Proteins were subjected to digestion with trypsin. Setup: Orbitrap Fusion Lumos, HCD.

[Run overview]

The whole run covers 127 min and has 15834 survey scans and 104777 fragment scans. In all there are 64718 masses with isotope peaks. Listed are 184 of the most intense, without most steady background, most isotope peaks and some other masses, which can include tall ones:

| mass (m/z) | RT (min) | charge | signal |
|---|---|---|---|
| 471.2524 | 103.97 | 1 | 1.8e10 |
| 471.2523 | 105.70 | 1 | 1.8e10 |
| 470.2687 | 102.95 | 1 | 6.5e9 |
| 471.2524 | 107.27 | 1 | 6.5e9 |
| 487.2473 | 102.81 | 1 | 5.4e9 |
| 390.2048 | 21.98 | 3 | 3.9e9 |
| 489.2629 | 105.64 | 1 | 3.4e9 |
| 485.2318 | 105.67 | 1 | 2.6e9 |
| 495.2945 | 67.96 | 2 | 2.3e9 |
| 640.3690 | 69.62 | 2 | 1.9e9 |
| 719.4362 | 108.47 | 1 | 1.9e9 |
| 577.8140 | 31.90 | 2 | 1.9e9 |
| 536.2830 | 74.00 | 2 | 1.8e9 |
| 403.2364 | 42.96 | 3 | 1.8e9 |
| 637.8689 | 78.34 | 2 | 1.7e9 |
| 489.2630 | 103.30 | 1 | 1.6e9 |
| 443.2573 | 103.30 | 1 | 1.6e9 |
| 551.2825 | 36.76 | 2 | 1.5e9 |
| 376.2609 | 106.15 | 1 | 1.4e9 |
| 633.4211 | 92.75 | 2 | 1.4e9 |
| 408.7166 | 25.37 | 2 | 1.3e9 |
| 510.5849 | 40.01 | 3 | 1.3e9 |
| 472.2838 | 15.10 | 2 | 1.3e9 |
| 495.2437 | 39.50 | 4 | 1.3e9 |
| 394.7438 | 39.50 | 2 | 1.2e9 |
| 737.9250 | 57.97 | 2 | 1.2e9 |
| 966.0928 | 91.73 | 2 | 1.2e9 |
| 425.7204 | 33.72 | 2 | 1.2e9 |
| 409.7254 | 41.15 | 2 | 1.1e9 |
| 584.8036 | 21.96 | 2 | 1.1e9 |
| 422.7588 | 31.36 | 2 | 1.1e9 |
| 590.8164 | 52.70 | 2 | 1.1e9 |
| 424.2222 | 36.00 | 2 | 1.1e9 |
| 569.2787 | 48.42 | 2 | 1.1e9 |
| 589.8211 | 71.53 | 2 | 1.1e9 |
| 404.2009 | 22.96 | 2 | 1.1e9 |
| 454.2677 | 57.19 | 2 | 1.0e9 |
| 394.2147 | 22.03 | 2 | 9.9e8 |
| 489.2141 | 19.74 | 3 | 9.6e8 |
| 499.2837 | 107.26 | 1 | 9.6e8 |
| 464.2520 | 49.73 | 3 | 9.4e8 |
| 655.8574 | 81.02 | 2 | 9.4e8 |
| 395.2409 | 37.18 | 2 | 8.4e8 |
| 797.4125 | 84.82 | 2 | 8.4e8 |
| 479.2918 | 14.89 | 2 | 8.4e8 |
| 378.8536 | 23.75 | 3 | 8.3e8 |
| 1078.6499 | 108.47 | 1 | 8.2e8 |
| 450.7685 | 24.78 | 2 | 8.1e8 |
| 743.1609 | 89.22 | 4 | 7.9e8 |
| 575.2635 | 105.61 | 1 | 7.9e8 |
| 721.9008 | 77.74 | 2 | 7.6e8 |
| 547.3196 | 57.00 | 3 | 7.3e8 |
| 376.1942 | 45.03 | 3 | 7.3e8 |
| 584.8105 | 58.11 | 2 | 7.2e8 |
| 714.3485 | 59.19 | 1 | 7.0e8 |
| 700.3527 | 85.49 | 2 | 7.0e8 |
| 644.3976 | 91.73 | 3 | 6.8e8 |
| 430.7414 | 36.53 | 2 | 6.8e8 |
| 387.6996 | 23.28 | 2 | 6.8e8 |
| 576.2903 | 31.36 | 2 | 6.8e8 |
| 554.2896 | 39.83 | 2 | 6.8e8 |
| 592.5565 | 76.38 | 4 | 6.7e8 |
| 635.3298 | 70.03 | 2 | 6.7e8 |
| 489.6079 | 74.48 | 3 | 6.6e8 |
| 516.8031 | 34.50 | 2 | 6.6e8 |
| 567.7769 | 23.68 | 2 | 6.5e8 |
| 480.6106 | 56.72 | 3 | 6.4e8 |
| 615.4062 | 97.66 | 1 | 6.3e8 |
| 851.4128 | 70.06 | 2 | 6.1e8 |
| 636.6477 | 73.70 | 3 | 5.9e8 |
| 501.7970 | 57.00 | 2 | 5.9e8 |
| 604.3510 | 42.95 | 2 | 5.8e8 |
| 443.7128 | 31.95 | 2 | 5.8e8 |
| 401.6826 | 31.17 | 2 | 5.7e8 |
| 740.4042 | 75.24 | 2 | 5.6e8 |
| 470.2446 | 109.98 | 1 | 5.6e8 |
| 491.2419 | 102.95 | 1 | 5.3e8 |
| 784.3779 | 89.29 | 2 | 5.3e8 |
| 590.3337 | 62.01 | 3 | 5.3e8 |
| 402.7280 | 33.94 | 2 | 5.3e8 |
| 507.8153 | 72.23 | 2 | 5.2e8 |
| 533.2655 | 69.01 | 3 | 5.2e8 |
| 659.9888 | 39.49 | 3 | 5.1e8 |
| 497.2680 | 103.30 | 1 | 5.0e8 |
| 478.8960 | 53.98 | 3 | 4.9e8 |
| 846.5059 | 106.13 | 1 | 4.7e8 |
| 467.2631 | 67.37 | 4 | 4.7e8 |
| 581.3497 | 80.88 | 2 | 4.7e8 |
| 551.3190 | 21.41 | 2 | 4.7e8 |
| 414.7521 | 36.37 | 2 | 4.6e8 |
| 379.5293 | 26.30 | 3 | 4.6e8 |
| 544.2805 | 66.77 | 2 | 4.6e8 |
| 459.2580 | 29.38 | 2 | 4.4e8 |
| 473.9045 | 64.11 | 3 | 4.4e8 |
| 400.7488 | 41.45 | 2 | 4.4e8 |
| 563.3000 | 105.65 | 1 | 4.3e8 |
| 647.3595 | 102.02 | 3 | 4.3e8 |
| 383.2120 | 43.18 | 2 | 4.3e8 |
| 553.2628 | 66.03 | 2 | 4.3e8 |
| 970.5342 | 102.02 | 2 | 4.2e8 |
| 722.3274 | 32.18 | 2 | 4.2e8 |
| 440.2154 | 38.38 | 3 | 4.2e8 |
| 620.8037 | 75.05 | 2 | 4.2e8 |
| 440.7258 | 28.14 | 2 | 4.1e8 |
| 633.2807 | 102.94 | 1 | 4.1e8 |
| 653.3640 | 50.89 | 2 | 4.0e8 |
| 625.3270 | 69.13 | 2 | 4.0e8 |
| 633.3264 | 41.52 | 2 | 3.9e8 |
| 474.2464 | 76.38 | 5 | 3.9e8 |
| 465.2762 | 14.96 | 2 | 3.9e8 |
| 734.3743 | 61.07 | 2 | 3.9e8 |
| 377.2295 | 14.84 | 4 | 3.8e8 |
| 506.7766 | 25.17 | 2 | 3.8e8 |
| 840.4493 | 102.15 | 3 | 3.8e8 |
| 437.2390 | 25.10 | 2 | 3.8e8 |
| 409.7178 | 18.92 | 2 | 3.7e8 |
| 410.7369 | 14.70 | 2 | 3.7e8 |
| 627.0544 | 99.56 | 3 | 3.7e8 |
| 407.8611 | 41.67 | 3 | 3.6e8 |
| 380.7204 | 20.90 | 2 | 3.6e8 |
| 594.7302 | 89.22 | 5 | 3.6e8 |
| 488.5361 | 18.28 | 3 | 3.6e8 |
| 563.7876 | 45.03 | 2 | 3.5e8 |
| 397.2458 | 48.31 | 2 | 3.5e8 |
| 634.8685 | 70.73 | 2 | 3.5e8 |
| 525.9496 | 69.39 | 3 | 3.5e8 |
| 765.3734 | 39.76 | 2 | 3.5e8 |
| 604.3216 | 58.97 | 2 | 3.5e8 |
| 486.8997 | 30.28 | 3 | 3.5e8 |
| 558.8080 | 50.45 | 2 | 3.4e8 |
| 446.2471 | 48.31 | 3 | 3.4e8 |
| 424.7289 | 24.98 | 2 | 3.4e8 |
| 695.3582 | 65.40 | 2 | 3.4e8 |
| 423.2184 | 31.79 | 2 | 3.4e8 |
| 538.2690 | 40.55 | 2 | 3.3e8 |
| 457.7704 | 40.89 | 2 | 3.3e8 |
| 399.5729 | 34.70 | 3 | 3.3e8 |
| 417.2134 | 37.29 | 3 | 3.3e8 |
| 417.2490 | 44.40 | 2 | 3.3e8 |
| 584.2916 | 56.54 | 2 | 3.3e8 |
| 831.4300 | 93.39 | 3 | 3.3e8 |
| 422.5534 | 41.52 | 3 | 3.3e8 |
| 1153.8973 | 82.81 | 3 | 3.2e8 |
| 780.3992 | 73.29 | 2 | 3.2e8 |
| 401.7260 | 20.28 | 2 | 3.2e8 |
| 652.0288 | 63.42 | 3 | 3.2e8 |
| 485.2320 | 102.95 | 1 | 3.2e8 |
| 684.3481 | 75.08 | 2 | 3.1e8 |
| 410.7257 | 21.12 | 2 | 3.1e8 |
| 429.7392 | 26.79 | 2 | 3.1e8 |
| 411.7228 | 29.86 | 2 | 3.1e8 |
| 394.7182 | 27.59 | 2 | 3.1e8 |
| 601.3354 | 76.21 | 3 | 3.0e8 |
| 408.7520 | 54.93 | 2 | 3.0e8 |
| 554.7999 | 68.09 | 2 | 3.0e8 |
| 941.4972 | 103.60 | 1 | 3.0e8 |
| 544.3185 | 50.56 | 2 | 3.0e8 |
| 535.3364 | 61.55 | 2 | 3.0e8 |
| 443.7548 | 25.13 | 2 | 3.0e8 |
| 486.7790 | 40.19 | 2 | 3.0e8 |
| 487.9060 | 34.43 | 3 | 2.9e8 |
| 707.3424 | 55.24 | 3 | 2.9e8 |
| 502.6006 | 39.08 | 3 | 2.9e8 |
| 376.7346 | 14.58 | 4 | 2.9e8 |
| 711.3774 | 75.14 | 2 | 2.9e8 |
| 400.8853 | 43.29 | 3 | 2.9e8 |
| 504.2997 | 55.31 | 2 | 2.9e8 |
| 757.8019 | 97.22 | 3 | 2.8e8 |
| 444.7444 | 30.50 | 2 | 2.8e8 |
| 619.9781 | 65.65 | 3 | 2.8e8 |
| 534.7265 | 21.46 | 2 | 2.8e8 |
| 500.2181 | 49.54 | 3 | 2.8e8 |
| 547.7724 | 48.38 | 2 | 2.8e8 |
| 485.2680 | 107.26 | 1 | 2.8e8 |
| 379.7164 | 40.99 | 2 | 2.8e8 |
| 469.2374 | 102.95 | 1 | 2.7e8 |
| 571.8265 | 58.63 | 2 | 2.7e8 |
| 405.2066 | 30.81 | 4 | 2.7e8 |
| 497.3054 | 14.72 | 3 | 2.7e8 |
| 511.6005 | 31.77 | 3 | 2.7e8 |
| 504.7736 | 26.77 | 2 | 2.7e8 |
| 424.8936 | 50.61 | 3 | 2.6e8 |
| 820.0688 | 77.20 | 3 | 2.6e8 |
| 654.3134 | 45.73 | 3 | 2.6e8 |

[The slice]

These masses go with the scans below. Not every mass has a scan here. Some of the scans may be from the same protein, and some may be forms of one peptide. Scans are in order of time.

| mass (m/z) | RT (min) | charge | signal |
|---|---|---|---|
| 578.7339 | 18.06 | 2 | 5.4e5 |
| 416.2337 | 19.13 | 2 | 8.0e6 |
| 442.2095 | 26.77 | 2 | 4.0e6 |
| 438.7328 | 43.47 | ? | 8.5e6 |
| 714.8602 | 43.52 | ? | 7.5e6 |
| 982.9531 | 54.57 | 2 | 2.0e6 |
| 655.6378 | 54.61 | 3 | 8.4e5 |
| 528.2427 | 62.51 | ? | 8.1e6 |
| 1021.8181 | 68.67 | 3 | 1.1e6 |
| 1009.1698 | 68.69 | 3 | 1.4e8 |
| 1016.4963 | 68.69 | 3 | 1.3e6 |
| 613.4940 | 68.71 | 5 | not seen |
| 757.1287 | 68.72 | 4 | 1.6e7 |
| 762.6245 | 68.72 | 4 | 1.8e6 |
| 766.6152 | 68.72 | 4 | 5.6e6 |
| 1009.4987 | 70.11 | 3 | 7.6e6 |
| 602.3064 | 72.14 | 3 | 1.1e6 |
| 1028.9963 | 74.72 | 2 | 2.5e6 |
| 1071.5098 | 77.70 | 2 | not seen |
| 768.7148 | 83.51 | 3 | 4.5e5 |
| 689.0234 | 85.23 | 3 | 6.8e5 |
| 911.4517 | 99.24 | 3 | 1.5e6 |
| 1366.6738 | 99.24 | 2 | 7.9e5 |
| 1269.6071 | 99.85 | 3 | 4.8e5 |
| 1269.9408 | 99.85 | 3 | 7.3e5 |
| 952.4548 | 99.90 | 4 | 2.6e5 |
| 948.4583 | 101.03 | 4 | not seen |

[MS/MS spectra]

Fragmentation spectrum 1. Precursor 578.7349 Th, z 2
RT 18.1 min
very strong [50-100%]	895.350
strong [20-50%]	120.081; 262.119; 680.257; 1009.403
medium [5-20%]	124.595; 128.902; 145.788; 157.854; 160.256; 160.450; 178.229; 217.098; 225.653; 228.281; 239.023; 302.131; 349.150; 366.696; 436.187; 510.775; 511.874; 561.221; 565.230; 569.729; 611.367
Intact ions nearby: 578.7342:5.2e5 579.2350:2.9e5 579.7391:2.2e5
Peptide call: FNSQDEC[+57.0215]EK
Match probability: 0.99
Ion assignments: 436.187 [y3]; 565.230 [y4]; 680.257 [y5]; 895.350 [y7]; 262.119 [b2]; 349.150 [b3]; 569.729 [precursor-H2O++]; 120.081 [immonium F]

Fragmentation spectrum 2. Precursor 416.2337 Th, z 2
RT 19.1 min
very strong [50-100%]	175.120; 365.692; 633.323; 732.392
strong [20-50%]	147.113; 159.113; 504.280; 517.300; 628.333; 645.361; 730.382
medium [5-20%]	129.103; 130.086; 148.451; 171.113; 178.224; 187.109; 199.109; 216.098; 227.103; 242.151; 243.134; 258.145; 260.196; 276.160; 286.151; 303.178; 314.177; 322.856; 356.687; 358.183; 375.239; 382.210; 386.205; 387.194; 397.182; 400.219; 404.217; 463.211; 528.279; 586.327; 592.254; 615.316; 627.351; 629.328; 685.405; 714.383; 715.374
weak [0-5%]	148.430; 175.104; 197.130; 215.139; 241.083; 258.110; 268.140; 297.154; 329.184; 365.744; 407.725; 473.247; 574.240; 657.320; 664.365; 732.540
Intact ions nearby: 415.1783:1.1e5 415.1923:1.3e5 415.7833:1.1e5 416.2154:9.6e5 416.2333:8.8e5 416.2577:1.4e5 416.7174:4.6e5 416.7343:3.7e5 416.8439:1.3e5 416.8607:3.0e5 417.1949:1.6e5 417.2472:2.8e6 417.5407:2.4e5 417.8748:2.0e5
Peptide call: VSQLQEK
Match probability: 0.99
Ion assignments: 147.113 [y1]; 276.160 [y2]; 404.217 [y3]; 517.300 [y4]; 645.361 [y5]; 732.392 [y6]; 187.109 [b2]; 129.103 [y1-H2O]; 130.086 [y1-NH3]; 258.145 [y2-H2O]; 386.205 [y3-H2O]; 387.194 [y3-NH3]; 627.351 [y5-H2O]; 628.333 [y5-NH3]; 314.177 [y5-H2O++]; 714.383 [y6-H2O]; 715.374 [y6-NH3]; 358.183 [y6-NH3++]; 297.154 [b3-H2O]; 159.113 [a2]; 407.725 [precursor-NH3++]; 329.184 [SQL internal]

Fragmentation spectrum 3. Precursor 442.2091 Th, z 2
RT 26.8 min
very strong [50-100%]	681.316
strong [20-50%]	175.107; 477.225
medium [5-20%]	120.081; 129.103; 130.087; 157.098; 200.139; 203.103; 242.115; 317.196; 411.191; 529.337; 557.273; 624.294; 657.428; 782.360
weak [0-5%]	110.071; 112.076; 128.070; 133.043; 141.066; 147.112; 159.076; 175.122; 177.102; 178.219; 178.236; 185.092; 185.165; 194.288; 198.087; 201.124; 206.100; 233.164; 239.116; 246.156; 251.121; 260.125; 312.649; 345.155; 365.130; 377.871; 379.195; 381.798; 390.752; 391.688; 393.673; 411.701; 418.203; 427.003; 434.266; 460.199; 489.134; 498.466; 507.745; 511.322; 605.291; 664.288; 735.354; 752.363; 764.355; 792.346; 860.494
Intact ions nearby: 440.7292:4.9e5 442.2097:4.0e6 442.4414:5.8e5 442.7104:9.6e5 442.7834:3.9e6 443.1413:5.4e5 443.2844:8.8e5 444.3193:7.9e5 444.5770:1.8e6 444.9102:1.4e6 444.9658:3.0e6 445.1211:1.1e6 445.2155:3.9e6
Peptide call: TTGFC[+57.0215]AAR
Match probability: 0.99
Ion assignments: 175.122 [y1]; 246.156 [y2]; 317.196 [y3]; 477.225 [y4]; 239.116 [y4++]; 624.294 [y5]; 312.649 [y5++]; 681.316 [y6]; 782.360 [y7]; 391.688 [y7++]; 203.103 [b2]; 260.125 [b3]; 460.199 [y4-NH3]; 664.288 [y6-NH3]; 764.355 [y7-H2O]; 185.092 [b2-H2O]; 242.115 [b3-H2O]; 175.107 [a2]; 141.066 [TG-H2O internal]; 159.076 [TG internal]; 365.130 [GFC[+57.0215] internal]; 120.081 [immonium F]; 133.043 [immonium C(cam)]

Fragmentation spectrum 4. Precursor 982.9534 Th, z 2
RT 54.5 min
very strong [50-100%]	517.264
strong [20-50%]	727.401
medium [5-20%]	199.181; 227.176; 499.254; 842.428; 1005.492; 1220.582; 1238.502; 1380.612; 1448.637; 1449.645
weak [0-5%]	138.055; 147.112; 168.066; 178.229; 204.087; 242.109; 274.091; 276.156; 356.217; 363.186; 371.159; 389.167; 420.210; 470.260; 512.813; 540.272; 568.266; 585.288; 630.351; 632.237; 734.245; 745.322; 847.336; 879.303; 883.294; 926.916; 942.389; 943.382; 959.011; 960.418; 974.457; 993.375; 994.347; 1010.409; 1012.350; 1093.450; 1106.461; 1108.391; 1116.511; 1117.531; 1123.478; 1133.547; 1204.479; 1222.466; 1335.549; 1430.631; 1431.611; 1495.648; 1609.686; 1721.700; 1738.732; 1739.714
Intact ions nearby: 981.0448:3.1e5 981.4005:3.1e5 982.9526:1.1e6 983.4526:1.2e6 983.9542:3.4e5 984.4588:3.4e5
Peptide call: ILENDC[+57.0215]SQYDPIPGSEK
Match probability: 0.99
Ion assignments: 147.112 [y1]; 276.156 [y2]; 363.186 [y3]; 420.210 [y4]; 517.264 [y5]; 630.351 [y6]; 727.401 [y7]; 842.428 [y8]; 1005.492 [y9]; 1133.547 [y10]; 1220.582 [y11]; 1380.612 [y12]; 1495.648 [y13]; 1609.686 [y14]; 1738.732 [y15]; 227.176 [b2]; 356.217 [b3]; 470.260 [b4]; 585.288 [b5]; 745.322 [b6]; 960.418 [b8]; 1123.478 [b9]; 1238.502 [b10]; 1335.549 [b11]; 1448.637 [b12]; 499.254 [y5-H2O]; 1116.511 [y10-NH3]; 1721.700 [y15-NH3]; 568.266 [b5-NH3]; 942.389 [b8-H2O]; 943.382 [b8-NH3]; 1106.461 [b9-NH3]; 1430.631 [b12-H2O]; 1431.611 [b12-NH3]; 199.181 [a2]; 371.159 [PGSE internal]; 1449.645 [b12 13C]

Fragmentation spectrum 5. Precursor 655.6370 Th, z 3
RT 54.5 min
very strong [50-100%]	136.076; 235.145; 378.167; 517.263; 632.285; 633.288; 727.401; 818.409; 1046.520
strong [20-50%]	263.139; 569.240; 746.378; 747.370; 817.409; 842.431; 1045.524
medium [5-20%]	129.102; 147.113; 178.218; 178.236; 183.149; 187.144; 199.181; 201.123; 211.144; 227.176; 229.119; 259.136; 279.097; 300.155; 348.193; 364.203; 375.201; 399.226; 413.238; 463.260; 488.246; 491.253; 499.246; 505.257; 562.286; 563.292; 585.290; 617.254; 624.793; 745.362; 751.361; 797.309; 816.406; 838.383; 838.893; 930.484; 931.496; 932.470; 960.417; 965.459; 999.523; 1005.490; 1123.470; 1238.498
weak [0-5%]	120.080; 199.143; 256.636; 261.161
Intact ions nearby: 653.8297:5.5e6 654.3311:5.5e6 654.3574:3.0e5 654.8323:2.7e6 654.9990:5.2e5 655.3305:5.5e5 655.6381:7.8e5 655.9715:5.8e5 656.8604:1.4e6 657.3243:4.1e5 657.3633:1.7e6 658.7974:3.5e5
The same neutral mass as scan 4, at another charge and at about the same time. The peaks in common include scan 4's b8, b9, b10, y1, y5, y7, y8 and y9.
Peptide call: ILENDC[+57.0215]SQYDPIPGSEK
Match probability: 0.90
Ion assignments: 147.113 [y1]; 517.263 [y5]; 259.136 [y5++]; 727.401 [y7]; 364.203 [y7++]; 842.431 [y8]; 1005.490 [y9]; 227.176 [b2]; 585.290 [b5]; 960.417 [b8]; 1123.470 [b9]; 1238.498 [b10]; 129.102 [y1-H2O]; 499.246 [y5-H2O]; 199.181 [a2]; 136.076 [immonium Y]

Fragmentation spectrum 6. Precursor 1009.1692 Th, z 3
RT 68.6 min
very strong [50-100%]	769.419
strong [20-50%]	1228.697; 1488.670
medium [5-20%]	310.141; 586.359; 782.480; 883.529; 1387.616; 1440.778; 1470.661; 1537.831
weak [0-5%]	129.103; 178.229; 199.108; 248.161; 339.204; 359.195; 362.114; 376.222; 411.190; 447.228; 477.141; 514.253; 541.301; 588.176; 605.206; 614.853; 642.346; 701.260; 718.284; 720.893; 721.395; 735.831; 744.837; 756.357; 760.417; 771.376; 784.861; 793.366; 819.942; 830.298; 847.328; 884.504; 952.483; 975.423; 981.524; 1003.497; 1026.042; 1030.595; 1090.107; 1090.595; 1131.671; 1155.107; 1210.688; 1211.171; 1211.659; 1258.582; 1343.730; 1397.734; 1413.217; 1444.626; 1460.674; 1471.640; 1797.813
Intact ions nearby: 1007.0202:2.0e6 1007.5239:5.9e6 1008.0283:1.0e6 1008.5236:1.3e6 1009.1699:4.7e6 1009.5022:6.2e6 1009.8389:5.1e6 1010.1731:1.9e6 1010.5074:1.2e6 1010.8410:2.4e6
Peptide call: SNC[+57.0215]DQLEKPSVETPPDPTFTPVPIQTK
Match probability: 0.99
Ion assignments: 248.161 [y2]; 376.222 [y3]; 586.359 [y5]; 782.480 [y7]; 883.529 [y8]; 1030.595 [y9]; 1228.697 [y11]; 614.853 [y11++]; 1343.730 [y12]; 1440.778 [y13]; 720.893 [y13++]; 1537.831 [y14]; 769.419 [y14++]; 819.942 [y15++]; 1026.042 [y19++]; 362.114 [b3]; 477.141 [b4]; 605.206 [b5]; 718.284 [b6]; 847.328 [b7]; 975.423 [b8]; 1258.582 [b11]; 1387.616 [b12]; 1488.670 [b13]; 744.837 [b13++]; 793.366 [b14++]; 1797.813 [b16]; 129.103 [y1-H2O]; 359.195 [y3-NH3]; 1210.688 [y11-H2O]; 760.417 [y14-H2O++]; 588.176 [b5-NH3]; 701.260 [b6-NH3]; 830.298 [b7-NH3]; 1470.661 [b13-H2O]; 1471.640 [b13-NH3]; 735.831 [b13-H2O++]; 1460.674 [a13]; 1003.497 [precursor-NH3+++]; 199.108 [TP internal]; 310.141 [PPD internal]; 339.204 [PIQ internal]; 411.190 [TPPD internal]; 447.228 [PTFT internal]; 514.253 [PSVET internal]; 721.395 [y13++ 13C]

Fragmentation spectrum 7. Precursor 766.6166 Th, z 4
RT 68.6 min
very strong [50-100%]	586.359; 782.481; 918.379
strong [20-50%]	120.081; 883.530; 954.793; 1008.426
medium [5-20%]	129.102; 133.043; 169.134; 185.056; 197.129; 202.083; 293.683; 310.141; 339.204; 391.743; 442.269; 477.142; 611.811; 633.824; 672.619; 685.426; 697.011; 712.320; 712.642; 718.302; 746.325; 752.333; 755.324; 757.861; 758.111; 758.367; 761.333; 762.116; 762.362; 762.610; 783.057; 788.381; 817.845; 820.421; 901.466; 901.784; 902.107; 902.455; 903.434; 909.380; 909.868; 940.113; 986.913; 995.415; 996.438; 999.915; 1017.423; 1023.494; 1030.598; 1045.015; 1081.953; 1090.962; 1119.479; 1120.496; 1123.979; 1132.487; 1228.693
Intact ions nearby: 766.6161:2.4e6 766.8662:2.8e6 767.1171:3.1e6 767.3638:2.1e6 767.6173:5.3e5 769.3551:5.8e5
Relative to scan 6, the neutral mass is about 37.95 Da heavier. Shared peaks include scan 6's b4, y5, y7, y8, y9 and y11. Moved by the same mass, divided by the ion's charge: that scan's y19++ to 1045.015.
Peptide call: SNC[+57.0215]DQLEKPSVETPPDPTFTPVPIQTK and a potassium ion in place of a proton (+37.956 Da), position not fixed by the fragments
Match probability: 0.90
Ion assignments: 586.359 [y5]; 293.683 [y5++]; 685.426 [y6]; 782.481 [y7]; 391.743 [y7++]; 883.530 [y8]; 442.269 [y8++]; 1030.598 [y9]; 1228.693 [y11]; 903.434 [y16++]; 1045.015 [y19++]; 820.421 [y22+++]; 901.466 [y24+++]; 954.793 [y25+++]; 202.083 [b2]; 477.142 [b4]; 918.379 [b16++]; 1017.423 [b18++]; 1090.962 [b19++]; 129.102 [y1-H2O]; 185.056 [b2-NH3]; 909.380 [b16-H2O++]; 909.868 [b16-NH3++]; 1008.426 [b18-H2O++]; 1081.953 [b19-H2O++]; 1132.487 [b20-H2O++]; 762.116 [precursor-H2O++++]; 762.362 [precursor-NH3++++]; 169.134 [PV-CO internal]; 197.129 [PV internal]; 339.204 [PIQ internal]; 120.081 [immonium F]; 133.043 [immonium C(cam)]; 762.610 [precursor-NH3++++ 13C]

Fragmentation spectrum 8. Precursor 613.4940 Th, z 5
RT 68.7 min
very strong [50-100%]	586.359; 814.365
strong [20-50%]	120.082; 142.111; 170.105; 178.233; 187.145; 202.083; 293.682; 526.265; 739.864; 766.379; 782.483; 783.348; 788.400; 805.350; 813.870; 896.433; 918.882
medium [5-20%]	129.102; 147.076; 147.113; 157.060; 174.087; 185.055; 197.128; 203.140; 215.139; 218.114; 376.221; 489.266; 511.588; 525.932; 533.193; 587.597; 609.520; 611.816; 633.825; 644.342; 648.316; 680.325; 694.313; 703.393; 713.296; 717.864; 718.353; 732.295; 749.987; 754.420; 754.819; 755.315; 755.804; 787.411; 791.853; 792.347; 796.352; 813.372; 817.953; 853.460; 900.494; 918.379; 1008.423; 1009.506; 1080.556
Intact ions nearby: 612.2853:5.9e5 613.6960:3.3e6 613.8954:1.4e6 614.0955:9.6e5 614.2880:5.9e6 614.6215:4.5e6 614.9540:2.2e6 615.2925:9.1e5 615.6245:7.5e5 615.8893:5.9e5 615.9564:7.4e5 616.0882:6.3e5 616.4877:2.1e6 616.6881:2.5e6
Peptide call: SNC[+57.0215]DQLEKPSVETPPDPTFTPVPIQTK and a calcium ion in place of two protons (+37.947 Da), position not fixed by the fragments
Match probability: 0.40
Ion assignments: 147.113 [y1]; 376.221 [y3]; 586.359 [y5]; 293.682 [y5++]; 782.483 [y7]; 739.864 [y13++]; 788.400 [y14++]; 202.083 [b2]; 694.313 [b12++]; 918.379 [b16++]; 129.102 [y1-H2O]; 185.055 [b2-NH3]; 1008.423 [b18-H2O++]; 174.087 [a2]; 120.082 [immonium F]; 918.882 [b16++ 13C]

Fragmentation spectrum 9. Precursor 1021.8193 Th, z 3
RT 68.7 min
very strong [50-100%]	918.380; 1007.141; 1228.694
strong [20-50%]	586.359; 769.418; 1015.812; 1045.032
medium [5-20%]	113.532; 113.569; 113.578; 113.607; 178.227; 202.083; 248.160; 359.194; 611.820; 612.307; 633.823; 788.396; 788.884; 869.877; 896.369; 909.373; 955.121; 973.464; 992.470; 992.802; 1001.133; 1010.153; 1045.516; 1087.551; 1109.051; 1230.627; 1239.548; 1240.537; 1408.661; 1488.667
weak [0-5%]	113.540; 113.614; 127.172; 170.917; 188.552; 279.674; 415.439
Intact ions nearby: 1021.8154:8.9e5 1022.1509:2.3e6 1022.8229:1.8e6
Peptide call: SNC[+57.0215]DQLEKPSVETPPDPTFTPVPIQTK + a calcium ion in place of two protons (+37.947 Da) (site open)
Match probability: 0.40
Ion assignments: 248.160 [y2]; 586.359 [y5]; 1228.694 [y11]; 788.396 [y14++]; 1045.032 [y19++]; 1109.051 [y20++]; 992.802 [y26+++]; 202.083 [b2]; 1488.667 [b13]; 918.380 [b16++]; 1239.548 [b22++]; 1408.661 [b25++]; 359.194 [y3-NH3]; 909.373 [b16-H2O++]; 1015.812 [precursor-H2O+++]

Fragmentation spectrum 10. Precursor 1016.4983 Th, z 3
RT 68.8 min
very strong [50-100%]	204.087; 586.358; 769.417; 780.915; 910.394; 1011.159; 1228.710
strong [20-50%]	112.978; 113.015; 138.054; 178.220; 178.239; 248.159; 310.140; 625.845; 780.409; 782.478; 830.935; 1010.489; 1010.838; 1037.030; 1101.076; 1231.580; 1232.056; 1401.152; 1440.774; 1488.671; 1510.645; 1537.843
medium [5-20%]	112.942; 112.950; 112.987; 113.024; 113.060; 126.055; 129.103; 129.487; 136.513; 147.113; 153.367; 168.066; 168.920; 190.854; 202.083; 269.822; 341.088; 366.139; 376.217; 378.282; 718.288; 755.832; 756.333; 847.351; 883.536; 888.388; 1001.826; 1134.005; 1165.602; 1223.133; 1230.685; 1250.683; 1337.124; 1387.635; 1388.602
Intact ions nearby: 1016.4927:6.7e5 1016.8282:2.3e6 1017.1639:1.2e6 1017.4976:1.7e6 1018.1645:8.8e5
Peptide call: no peptide assigned

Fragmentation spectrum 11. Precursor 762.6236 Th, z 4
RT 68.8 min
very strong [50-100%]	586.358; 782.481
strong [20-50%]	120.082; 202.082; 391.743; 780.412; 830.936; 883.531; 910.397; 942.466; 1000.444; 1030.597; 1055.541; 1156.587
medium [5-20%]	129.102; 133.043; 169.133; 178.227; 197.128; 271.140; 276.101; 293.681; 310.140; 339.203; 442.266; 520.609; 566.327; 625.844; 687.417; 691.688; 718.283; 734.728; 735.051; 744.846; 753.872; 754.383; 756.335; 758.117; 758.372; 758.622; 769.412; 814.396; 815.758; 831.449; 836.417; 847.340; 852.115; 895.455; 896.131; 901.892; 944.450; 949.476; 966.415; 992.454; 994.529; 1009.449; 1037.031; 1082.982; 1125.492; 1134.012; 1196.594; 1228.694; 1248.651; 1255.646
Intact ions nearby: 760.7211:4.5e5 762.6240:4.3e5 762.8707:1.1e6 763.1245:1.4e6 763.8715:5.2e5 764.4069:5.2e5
Compared with scan 6, the neutral mass is about 21.98 Da heavier. Recurring here: that scan's b6, b7, b13++, y5, y7, y8, y9 and y11. Shifted by that mass, divided by the ion's charge: that scan's y14++ to 780.412, y15++ to 830.936, y19++ to 1037.031.
Peptide call: SNC[+57.0215]DQLEKPSVETPPDPTFTPVPIQTK plus a sodium ion in place of a proton (+21.982 Da), site not determined
Match probability: 0.90
Ion assignments: 586.358 [y5]; 293.681 [y5++]; 782.481 [y7]; 391.743 [y7++]; 883.531 [y8]; 442.266 [y8++]; 1030.597 [y9]; 566.327 [y10++]; 1228.694 [y11]; 780.412 [y14++]; 830.936 [y15++]; 895.455 [y16++]; 1037.031 [y19++]; 896.131 [y24+++]; 949.476 [y25+++]; 202.082 [b2]; 718.283 [b6]; 847.340 [b7]; 744.846 [b13++]; 910.397 [b16++]; 1009.449 [b18++]; 1082.982 [b19++]; 129.102 [y1-H2O]; 1156.587 [y21-H2O++]; 901.892 [b16-NH3++]; 1000.444 [b18-H2O++]; 758.117 [precursor-H2O++++]; 758.372 [precursor-NH3++++]; 169.133 [PV-CO internal]; 197.128 [PV internal]; 339.203 [PIQ internal]; 120.082 [immonium F]; 133.043 [immonium C(cam)]; 758.622 [precursor-NH3++++ 13C]

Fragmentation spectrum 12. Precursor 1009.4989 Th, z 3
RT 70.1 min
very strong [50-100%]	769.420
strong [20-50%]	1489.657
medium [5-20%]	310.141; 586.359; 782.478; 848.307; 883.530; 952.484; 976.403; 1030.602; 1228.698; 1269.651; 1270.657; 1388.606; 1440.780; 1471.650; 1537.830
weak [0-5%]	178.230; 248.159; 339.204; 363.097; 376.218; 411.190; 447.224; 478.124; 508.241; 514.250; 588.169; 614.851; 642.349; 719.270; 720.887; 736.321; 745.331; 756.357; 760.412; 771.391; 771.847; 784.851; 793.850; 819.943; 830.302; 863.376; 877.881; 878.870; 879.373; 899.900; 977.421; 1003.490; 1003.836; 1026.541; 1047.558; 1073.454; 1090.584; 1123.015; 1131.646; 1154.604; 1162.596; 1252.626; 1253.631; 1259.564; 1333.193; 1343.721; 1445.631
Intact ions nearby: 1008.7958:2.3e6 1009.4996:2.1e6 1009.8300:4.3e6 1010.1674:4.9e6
Relative to scan 6, this peptide measures about 0.99 Da heavier. Shared peaks include that scan's y11, y11++, y12, y13, y13++, y14, y14++ and y15++. Moved by the same mass: scan 6's b3 to 363.097, b4 to 478.124, b6 to 719.270, b7 to 848.307, b8 to 976.403.
Peptide call: SN[+0.9840]C[+57.0215]DQLEKPSVETPPDPTFTPVPIQTK
Match probability: 0.95
Ion assignments: 248.159 [y2]; 376.218 [y3]; 586.359 [y5]; 782.478 [y7]; 883.530 [y8]; 1030.602 [y9]; 1131.646 [y10]; 1228.698 [y11]; 614.851 [y11++]; 1343.721 [y12]; 1440.780 [y13]; 720.887 [y13++]; 1537.830 [y14]; 769.420 [y14++]; 819.943 [y15++]; 1154.604 [y21++]; 363.097 [b3]; 478.124 [b4]; 719.270 [b6]; 848.307 [b7]; 976.403 [b8]; 1073.454 [b9]; 1259.564 [b11]; 1388.606 [b12]; 1489.657 [b13]; 745.331 [b13++]; 793.850 [b14++]; 899.900 [b16++]; 1123.015 [b20++]; 760.412 [y14-H2O++]; 588.169 [b5-H2O]; 830.302 [b7-H2O]; 1471.650 [b13-H2O]; 736.321 [b13-H2O++]; 784.851 [b14-H2O++]; 1003.490 [precursor-H2O+++]; 1003.836 [precursor-NH3+++]; 310.141 [PPD internal]; 339.204 [PIQ internal]; 411.190 [TPPD internal]; 447.224 [PTFT internal]; 508.241 [PPDPT internal]; 514.250 [PSVET internal]

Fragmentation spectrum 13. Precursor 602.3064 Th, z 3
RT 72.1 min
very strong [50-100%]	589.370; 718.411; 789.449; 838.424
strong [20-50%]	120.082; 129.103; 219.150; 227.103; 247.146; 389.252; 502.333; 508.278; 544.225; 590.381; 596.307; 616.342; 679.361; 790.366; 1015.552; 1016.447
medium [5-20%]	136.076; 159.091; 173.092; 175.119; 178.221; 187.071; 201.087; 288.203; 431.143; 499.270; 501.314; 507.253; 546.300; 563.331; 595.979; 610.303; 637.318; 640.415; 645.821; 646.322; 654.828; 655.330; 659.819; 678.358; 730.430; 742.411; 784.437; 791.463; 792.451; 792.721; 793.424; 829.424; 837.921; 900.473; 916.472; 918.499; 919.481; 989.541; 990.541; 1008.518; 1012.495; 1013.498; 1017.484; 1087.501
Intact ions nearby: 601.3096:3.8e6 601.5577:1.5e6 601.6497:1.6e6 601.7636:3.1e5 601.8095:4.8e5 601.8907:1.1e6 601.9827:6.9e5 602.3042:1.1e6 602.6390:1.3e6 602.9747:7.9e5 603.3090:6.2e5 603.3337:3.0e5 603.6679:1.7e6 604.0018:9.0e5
Peptide call: VFIGEEDPEAESLTLR
Match probability: 0.99
Ion assignments: 175.119 [y1]; 288.203 [y2]; 389.252 [y3]; 502.333 [y4]; 589.370 [y5]; 718.411 [y6]; 789.449 [y7]; 918.499 [y8]; 1015.552 [y9]; 508.278 [y9++]; 247.146 [b2]; 546.300 [b5]; 790.366 [b7]; 1016.447 [b9]; 1087.501 [b10]; 900.473 [y8-H2O]; 499.270 [y9-H2O++]; 219.150 [a2]; 596.307 [precursor-H2O+++]; 173.092 [EA-CO internal]; 187.071 [GE internal]; 201.087 [EA internal]; 227.103 [PE internal]; 431.143 [GEED internal]; 120.082 [immonium F]

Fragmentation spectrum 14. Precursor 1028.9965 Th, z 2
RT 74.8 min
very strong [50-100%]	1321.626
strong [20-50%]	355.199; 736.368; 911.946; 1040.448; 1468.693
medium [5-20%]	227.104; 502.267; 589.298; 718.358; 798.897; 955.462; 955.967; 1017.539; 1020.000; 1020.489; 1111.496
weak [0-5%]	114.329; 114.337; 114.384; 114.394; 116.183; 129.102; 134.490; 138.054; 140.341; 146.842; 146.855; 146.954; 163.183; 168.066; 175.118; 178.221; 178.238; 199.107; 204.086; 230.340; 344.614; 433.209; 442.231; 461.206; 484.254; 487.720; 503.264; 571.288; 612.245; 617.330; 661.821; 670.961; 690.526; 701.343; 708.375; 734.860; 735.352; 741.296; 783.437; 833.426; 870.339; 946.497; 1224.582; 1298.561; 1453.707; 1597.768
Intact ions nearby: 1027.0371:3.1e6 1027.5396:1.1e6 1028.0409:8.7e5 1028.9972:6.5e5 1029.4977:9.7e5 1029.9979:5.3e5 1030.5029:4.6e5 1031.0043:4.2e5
Peptide call: FSPEKFPLAGLEENYC[+57.0215]R
Match probability: 0.99
Ion assignments: 175.118 [y1]; 612.245 [y4]; 741.296 [y5]; 870.339 [y6]; 1040.448 [y8]; 1111.496 [y9]; 1224.582 [y10]; 1321.626 [y11]; 1468.693 [y12]; 734.860 [y12++]; 798.897 [y13++]; 911.946 [y15++]; 955.462 [y16++]; 461.206 [b4]; 589.298 [b5]; 736.368 [b6]; 833.426 [b7]; 946.497 [b8]; 1017.539 [b9]; 571.288 [b5-H2O]; 718.358 [b6-H2O]; 433.209 [a4]; 708.375 [a6]; 1020.000 [precursor-H2O++]; 1020.489 [precursor-NH3++]; 199.107 [PE-CO internal]; 227.104 [PE internal]; 355.199 [PEK internal]; 442.231 [SPEK internal]; 502.267 [PEKF internal]; 955.967 [y16++ 13C]

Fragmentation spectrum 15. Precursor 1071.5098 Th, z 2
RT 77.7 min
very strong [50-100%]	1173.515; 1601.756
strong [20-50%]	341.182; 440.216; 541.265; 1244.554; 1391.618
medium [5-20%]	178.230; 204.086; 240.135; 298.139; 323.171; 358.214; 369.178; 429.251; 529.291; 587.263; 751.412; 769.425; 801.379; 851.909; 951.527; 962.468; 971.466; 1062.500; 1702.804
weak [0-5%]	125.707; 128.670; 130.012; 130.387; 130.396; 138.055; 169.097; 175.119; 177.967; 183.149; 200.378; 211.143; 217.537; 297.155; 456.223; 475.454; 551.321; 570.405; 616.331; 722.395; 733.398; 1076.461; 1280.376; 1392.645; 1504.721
Peptide call: [+42.0106]-SAPAATPIFAPGENC[+57.0215]SPAWR
Match probability: 0.99
Ion assignments: 175.119 [y1]; 529.291 [y4]; 616.331 [y5]; 1076.461 [y9]; 1173.515 [y10]; 587.263 [y10++]; 1244.554 [y11]; 1391.618 [y12]; 1504.721 [y13]; 1601.756 [y14]; 801.379 [y14++]; 1702.804 [y15]; 851.909 [y15++]; 971.466 [y18++]; 298.139 [b3]; 369.178 [b4]; 440.216 [b5]; 541.265 [b6]; 751.412 [b8]; 962.468 [y18-H2O++]; 733.398 [b8-H2O]; 341.182 [a4]; 1062.500 [precursor-H2O++]; 169.097 [AP internal]; 183.149 [PI-CO internal]; 211.143 [PI internal]; 240.135 [APA internal]; 358.214 [PIF internal]; 429.251 [PIFA internal]; 551.321 [PAATPI internal]

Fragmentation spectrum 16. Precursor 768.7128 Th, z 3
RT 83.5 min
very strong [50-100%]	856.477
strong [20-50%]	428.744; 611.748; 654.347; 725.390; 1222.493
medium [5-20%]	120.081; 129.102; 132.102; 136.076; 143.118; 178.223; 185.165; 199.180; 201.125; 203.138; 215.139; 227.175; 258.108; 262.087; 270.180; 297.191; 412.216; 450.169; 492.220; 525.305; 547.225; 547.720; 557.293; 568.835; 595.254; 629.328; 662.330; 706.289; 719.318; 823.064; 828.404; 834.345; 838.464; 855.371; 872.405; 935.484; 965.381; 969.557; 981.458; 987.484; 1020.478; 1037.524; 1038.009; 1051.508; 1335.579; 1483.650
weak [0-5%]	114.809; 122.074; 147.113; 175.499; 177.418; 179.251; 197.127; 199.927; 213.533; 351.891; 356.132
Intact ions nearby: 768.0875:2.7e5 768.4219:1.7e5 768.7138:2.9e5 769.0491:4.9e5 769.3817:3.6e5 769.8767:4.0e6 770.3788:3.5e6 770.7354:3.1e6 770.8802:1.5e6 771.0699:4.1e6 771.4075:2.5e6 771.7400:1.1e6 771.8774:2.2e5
Peptide call: STTC[+57.0215]QQQMQELLPAKDIEAL
Match probability: 0.90
Ion assignments: 132.102 [y1]; 203.138 [y2]; 856.477 [y8]; 428.744 [y8++]; 969.557 [y9]; 450.169 [b4]; 706.289 [b6]; 834.345 [b7]; 965.381 [b8]; 1222.493 [b10]; 1335.579 [b11]; 1051.508 [b18++]; 838.464 [y8-H2O]; 297.191 [PAK internal]; 525.305 [PAKDI internal]; 654.347 [PAKDIE internal]

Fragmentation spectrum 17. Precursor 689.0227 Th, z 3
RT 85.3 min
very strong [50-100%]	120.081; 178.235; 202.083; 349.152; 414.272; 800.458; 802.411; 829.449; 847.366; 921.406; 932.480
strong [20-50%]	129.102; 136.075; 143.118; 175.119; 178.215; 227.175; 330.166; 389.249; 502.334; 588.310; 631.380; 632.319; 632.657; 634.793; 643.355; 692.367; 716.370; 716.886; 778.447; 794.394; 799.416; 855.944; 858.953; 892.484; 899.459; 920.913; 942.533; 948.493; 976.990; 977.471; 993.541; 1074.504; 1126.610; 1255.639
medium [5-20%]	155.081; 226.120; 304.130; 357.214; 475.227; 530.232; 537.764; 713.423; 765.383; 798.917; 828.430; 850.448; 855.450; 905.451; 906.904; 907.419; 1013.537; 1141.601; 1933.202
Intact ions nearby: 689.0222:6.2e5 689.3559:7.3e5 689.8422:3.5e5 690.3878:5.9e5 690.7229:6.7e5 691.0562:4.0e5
Peptide call: SNFIGYKDFTNFEITIR
Match probability: 0.99
Ion assignments: 175.119 [y1]; 389.249 [y3]; 502.334 [y4]; 631.380 [y5]; 778.447 [y6]; 892.484 [y7]; 993.541 [y8]; 1255.639 [y10]; 692.367 [y11++]; 802.411 [y13++]; 858.953 [y14++]; 932.480 [y15++]; 202.083 [b2]; 349.152 [b3]; 765.383 [y12-NH3++]; 850.448 [y14-NH3++]; 120.081 [immonium F]; 136.075 [immonium Y]

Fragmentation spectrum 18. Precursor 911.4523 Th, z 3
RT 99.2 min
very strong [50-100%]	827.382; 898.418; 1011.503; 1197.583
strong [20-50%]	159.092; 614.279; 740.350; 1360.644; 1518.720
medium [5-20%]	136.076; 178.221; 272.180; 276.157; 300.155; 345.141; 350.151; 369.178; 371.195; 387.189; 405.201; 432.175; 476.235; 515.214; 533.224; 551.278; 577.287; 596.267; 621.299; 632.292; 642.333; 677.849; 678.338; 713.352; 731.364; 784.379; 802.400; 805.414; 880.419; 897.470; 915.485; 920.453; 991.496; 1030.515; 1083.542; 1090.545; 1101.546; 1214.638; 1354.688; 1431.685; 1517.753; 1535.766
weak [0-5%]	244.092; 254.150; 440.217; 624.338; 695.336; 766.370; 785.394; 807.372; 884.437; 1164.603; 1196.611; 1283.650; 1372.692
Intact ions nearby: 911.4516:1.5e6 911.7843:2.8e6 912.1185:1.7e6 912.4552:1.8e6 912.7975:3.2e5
Peptide call: STQDTVVALDALSAYWIASYTAEEK
Match probability: 0.99
Ion assignments: 276.157 [y2]; 405.201 [y3]; 476.235 [y4]; 577.287 [y5]; 740.350 [y6]; 827.382 [y7]; 898.418 [y8]; 1011.503 [y9]; 1197.583 [y10]; 1360.644 [y11]; 1431.685 [y12]; 1518.720 [y13]; 432.175 [b4]; 533.224 [b5]; 632.292 [b6]; 731.364 [b7]; 802.400 [b8]; 915.485 [b9]; 1030.515 [b10]; 1101.546 [b11]; 1214.638 [b12]; 1372.692 [b14]; 1535.766 [b15]; 387.189 [y3-H2O]; 880.419 [y8-H2O]; 515.214 [b5-H2O]; 614.279 [b6-H2O]; 713.352 [b7-H2O]; 784.379 [b8-H2O]; 897.470 [b9-H2O]; 1083.542 [b11-H2O]; 1196.611 [b12-H2O]; 1283.650 [b13-H2O]; 1354.688 [b14-H2O]; 1517.753 [b15-H2O]; 244.092 [QD internal]; 300.155 [ALD internal]; 345.141 [TQD internal]; 350.151 [YW internal]; 371.195 [ALDA internal]; 136.076 [immonium Y]; 159.092 [immonium W]

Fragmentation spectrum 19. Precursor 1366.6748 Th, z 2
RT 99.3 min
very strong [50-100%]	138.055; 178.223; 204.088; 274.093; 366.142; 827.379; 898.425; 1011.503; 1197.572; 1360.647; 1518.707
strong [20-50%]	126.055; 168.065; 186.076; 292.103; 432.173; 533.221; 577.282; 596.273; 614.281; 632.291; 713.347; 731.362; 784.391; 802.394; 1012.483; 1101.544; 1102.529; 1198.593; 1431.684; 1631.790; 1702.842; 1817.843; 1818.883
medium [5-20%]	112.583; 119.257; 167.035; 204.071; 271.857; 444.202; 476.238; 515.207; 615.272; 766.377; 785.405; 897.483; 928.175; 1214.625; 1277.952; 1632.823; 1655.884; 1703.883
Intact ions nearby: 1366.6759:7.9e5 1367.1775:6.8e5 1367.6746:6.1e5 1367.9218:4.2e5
Same neutral mass as scan 18, at another charge and at about the same time. Recurring here: that scan's y5, y7, y8, y9, y10, y11, y12 and y13.
Peptide call: STQDTVVALDALSAYWIASYTAEEK
Match probability: 0.99
Ion assignments: 476.238 [y4]; 577.282 [y5]; 827.379 [y7]; 898.425 [y8]; 1011.503 [y9]; 1197.572 [y10]; 1360.647 [y11]; 1431.684 [y12]; 1518.707 [y13]; 1631.790 [y14]; 1702.842 [y15]; 1817.843 [y16]; 432.173 [b4]; 533.221 [b5]; 632.291 [b6]; 731.362 [b7]; 802.394 [b8]; 1101.544 [b11]; 1214.625 [b12]; 515.207 [b5-H2O]; 614.281 [b6-H2O]; 615.272 [b6-NH3]; 713.347 [b7-H2O]; 784.391 [b8-H2O]; 897.483 [b9-H2O]; 1012.483 [b10-H2O]

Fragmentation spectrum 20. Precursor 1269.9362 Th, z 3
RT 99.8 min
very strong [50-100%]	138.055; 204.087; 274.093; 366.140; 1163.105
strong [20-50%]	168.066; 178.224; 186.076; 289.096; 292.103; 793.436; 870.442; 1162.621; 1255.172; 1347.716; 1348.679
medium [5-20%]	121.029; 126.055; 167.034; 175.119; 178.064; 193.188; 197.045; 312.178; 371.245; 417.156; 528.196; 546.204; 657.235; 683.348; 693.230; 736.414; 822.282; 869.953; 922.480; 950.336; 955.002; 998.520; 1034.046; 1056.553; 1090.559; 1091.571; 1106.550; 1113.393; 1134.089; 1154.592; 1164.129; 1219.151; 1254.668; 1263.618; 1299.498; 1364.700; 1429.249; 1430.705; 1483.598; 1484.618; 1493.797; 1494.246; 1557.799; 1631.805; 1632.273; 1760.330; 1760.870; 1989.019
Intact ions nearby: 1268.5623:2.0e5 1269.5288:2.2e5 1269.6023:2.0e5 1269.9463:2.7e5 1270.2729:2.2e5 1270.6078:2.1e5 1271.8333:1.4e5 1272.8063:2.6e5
Peptide call: C[+57.0215]QQEM[+15.9949]EQYWAIGSLASGINLFTNNLEGPVLDHR isolated at M+1
Match probability: 0.99
Ion assignments: 175.119 [y1]; 312.178 [y2]; 736.414 [y6]; 793.436 [y7]; 922.480 [y8]; 1364.700 [y12]; 869.953 [y15++]; 955.002 [y17++]; 998.520 [y18++]; 1034.046 [y19++]; 1090.559 [y20++]; 1134.089 [y21++]; 1162.621 [y22++]; 1219.151 [y23++]; 1254.668 [y24++]; 1347.716 [y25++]; 1429.249 [y26++]; 1557.799 [y28++]; 289.096 [b2]; 417.156 [b3]; 546.204 [b4]; 693.230 [b5]; 822.282 [b6]; 950.336 [b7]; 1113.393 [b8]; 1299.498 [b9]; 1483.598 [b11]; 528.196 [b4-H2O]; 1263.618 [precursor-H2O+++]; 1255.172 [y24++ 13C]

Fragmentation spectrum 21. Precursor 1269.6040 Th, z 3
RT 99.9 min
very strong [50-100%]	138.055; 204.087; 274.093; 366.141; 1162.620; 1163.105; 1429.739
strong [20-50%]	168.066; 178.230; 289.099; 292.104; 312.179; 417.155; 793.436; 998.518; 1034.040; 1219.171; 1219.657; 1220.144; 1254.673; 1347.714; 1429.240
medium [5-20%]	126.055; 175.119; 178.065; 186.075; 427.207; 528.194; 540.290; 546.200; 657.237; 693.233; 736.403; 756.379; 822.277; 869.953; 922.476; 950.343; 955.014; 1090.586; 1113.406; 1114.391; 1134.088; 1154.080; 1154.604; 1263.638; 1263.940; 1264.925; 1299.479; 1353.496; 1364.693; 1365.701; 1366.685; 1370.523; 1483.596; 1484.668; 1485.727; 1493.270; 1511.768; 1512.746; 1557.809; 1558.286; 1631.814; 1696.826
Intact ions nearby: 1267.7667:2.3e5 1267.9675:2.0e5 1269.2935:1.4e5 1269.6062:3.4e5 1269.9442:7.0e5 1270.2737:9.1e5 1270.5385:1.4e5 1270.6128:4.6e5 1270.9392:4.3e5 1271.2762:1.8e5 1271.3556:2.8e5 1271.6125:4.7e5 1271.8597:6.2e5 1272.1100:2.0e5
Peptide call: C[+57.0215]QQEM[+15.9949]EQYWAIGSLASGINLFTNNLEGPVLDHR
Match probability: 0.99
Ion assignments: 175.119 [y1]; 312.179 [y2]; 427.207 [y3]; 540.290 [y4]; 736.403 [y6]; 793.436 [y7]; 922.476 [y8]; 1263.638 [y11]; 1364.693 [y12]; 1511.768 [y13]; 756.379 [y13++]; 869.953 [y15++]; 955.014 [y17++]; 998.518 [y18++]; 1034.040 [y19++]; 1090.586 [y20++]; 1134.088 [y21++]; 1162.620 [y22++]; 1254.673 [y24++]; 1347.714 [y25++]; 1429.240 [y26++]; 1493.270 [y27++]; 1557.809 [y28++]; 289.099 [b2]; 417.155 [b3]; 546.200 [b4]; 693.233 [b5]; 822.277 [b6]; 950.343 [b7]; 1113.406 [b8]; 1299.479 [b9]; 1370.523 [b10]; 1483.596 [b11]; 1154.080 [y22-NH3++]; 528.194 [b4-H2O]; 1353.496 [b10-NH3]; 1263.940 [precursor-NH3+++]; 1365.701 [y12 13C]; 1429.739 [y26++ 13C]

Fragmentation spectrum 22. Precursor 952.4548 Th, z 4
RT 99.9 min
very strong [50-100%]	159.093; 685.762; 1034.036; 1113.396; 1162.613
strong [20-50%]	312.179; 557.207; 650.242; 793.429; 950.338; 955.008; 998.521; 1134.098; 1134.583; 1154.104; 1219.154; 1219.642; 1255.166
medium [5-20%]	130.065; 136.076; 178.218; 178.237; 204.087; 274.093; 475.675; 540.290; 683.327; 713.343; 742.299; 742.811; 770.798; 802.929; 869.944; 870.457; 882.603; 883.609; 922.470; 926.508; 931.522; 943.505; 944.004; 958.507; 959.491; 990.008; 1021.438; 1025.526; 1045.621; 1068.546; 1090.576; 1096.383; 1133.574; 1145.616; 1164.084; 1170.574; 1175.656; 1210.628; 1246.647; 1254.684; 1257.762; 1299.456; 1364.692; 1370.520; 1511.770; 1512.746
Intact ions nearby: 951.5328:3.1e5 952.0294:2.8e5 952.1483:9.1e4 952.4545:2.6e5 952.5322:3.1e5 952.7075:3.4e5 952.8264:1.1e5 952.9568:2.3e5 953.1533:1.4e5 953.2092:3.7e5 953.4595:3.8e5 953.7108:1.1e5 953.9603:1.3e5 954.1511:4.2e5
The same neutral mass as scan 21, at another charge and at about the same time. The peaks in common include scan 21's y15++, y17++, y18++, y19++, y20++, y21++, y22++ and y24++.
Peptide call: C[+57.0215]QQEM[+15.9949]EQYWAIGSLASGINLFTNNLEGPVLDHR
Match probability: 0.99
Ion assignments: 312.179 [y2]; 540.290 [y4]; 793.429 [y7]; 922.470 [y8]; 1364.692 [y12]; 1511.770 [y13]; 869.944 [y15++]; 955.008 [y17++]; 998.521 [y18++]; 1034.036 [y19++]; 1090.576 [y20++]; 1134.098 [y21++]; 1162.613 [y22++]; 1219.154 [y23++]; 1254.684 [y24++]; 950.338 [b7]; 1113.396 [b8]; 1299.456 [b9]; 1370.520 [b10]; 990.008 [y18-NH3++]; 1025.526 [y19-NH3++]; 1154.104 [y22-NH3++]; 1210.628 [y23-NH3++]; 1096.383 [b8-NH3]; 136.076 [immonium Y]; 159.093 [immonium W]

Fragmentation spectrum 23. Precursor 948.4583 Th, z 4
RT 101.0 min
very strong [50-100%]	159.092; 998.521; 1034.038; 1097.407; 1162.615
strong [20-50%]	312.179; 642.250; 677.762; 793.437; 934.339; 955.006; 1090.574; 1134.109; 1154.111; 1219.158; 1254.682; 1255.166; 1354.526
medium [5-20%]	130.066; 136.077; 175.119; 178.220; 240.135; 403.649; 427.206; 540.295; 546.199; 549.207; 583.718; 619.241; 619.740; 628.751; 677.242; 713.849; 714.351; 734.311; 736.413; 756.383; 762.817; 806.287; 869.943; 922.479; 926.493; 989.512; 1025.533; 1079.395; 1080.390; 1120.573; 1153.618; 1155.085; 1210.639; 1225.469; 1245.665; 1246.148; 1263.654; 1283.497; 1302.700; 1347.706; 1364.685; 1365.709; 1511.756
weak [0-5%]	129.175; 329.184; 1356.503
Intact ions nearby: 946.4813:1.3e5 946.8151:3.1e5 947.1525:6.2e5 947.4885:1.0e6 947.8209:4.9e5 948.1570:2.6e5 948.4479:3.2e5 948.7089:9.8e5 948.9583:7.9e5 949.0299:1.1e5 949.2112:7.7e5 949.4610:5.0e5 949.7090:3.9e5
Compared with scan 22, this peptide measures about 15.99 Da lighter. The peaks in common include scan 22's y17++, y18++, y19++, y20++, y21++, y22++, y23++ and y24++. Shifted by that mass: that scan's b7 to 934.339, b8 to 1097.407, b9 to 1283.497, b10 to 1354.526.
Peptide call: C[+57.0215]QQEMEQYWAIGSLASGINLFTNNLEGPVLDHR
Match probability: 0.99
Ion assignments: 175.119 [y1]; 312.179 [y2]; 427.206 [y3]; 540.295 [y4]; 736.413 [y6]; 793.437 [y7]; 922.479 [y8]; 1263.654 [y11]; 1364.685 [y12]; 1511.756 [y13]; 756.383 [y13++]; 869.943 [y15++]; 926.493 [y16++]; 955.006 [y17++]; 998.521 [y18++]; 1034.038 [y19++]; 1090.574 [y20++]; 1134.109 [y21++]; 1162.615 [y22++]; 1219.158 [y23++]; 1254.682 [y24++]; 1347.706 [y25++]; 546.199 [b4]; 677.242 [b5]; 806.287 [b6]; 934.339 [b7]; 1097.407 [b8]; 1283.497 [b9]; 1354.526 [b10]; 989.512 [y18-H2O++]; 1025.533 [y19-NH3++]; 1153.618 [y22-H2O++]; 1154.111 [y22-NH3++]; 1210.639 [y23-NH3++]; 1245.665 [y24-H2O++]; 1246.148 [y24-NH3++]; 1079.395 [b8-H2O]; 1080.390 [b8-NH3]; 329.184 [AIGS internal]; 136.077 [immonium Y]; 159.092 [immonium W]

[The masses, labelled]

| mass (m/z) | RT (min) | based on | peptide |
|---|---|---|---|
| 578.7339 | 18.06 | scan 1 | FNSQDEC[+57.0215]EK |
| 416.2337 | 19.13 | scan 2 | VSQLQEK |
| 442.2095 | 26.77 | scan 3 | TTGFC[+57.0215]AAR |
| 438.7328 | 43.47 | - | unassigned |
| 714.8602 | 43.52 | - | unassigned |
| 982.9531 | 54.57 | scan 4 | ILENDC[+57.0215]SQYDPIPGSEK |
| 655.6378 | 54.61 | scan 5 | ILENDC[+57.0215]SQYDPIPGSEK |
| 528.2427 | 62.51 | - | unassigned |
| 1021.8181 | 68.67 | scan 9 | SNC[+57.0215]DQLEKPSVETPPDPTFTPVPIQTK and a calcium ion in place of two protons (+37.947 Da), position not fixed by the fragments (only a guess) |
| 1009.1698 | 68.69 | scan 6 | SNC[+57.0215]DQLEKPSVETPPDPTFTPVPIQTK |
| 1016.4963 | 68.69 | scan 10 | unassigned |
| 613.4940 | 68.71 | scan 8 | SNC[+57.0215]DQLEKPSVETPPDPTFTPVPIQTK, carrying a calcium ion in place of two protons (+37.947 Da) at an undetermined site (only a guess) |
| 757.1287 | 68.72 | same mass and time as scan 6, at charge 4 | SNC[+57.0215]DQLEKPSVETPPDPTFTPVPIQTK |
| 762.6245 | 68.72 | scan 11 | SNC[+57.0215]DQLEKPSVETPPDPTFTPVPIQTK and a sodium ion in place of a proton (+21.982 Da), position not fixed by the fragments |
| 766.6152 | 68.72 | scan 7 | SNC[+57.0215]DQLEKPSVETPPDPTFTPVPIQTK + a potassium ion in place of a proton (+37.956 Da) (site open) |
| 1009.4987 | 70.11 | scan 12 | SN[+0.9840]C[+57.0215]DQLEKPSVETPPDPTFTPVPIQTK |
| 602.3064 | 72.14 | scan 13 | VFIGEEDPEAESLTLR |
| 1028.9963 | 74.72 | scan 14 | FSPEKFPLAGLEENYC[+57.0215]R |
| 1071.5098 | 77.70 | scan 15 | [+42.0106]-SAPAATPIFAPGENC[+57.0215]SPAWR |
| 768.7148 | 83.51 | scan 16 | STTC[+57.0215]QQQMQELLPAKDIEAL |
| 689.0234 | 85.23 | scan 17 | SNFIGYKDFTNFEITIR |
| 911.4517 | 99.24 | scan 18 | STQDTVVALDALSAYWIASYTAEEK |
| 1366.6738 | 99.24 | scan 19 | STQDTVVALDALSAYWIASYTAEEK |
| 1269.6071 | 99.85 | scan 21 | C[+57.0215]QQEM[+15.9949]EQYWAIGSLASGINLFTNNLEGPVLDHR |
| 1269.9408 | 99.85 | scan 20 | C[+57.0215]QQEM[+15.9949]EQYWAIGSLASGINLFTNNLEGPVLDHR isolated at M+1 |
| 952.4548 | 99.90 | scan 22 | C[+57.0215]QQEM[+15.9949]EQYWAIGSLASGINLFTNNLEGPVLDHR |
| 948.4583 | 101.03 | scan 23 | C[+57.0215]QQEMEQYWAIGSLASGINLFTNNLEGPVLDHR |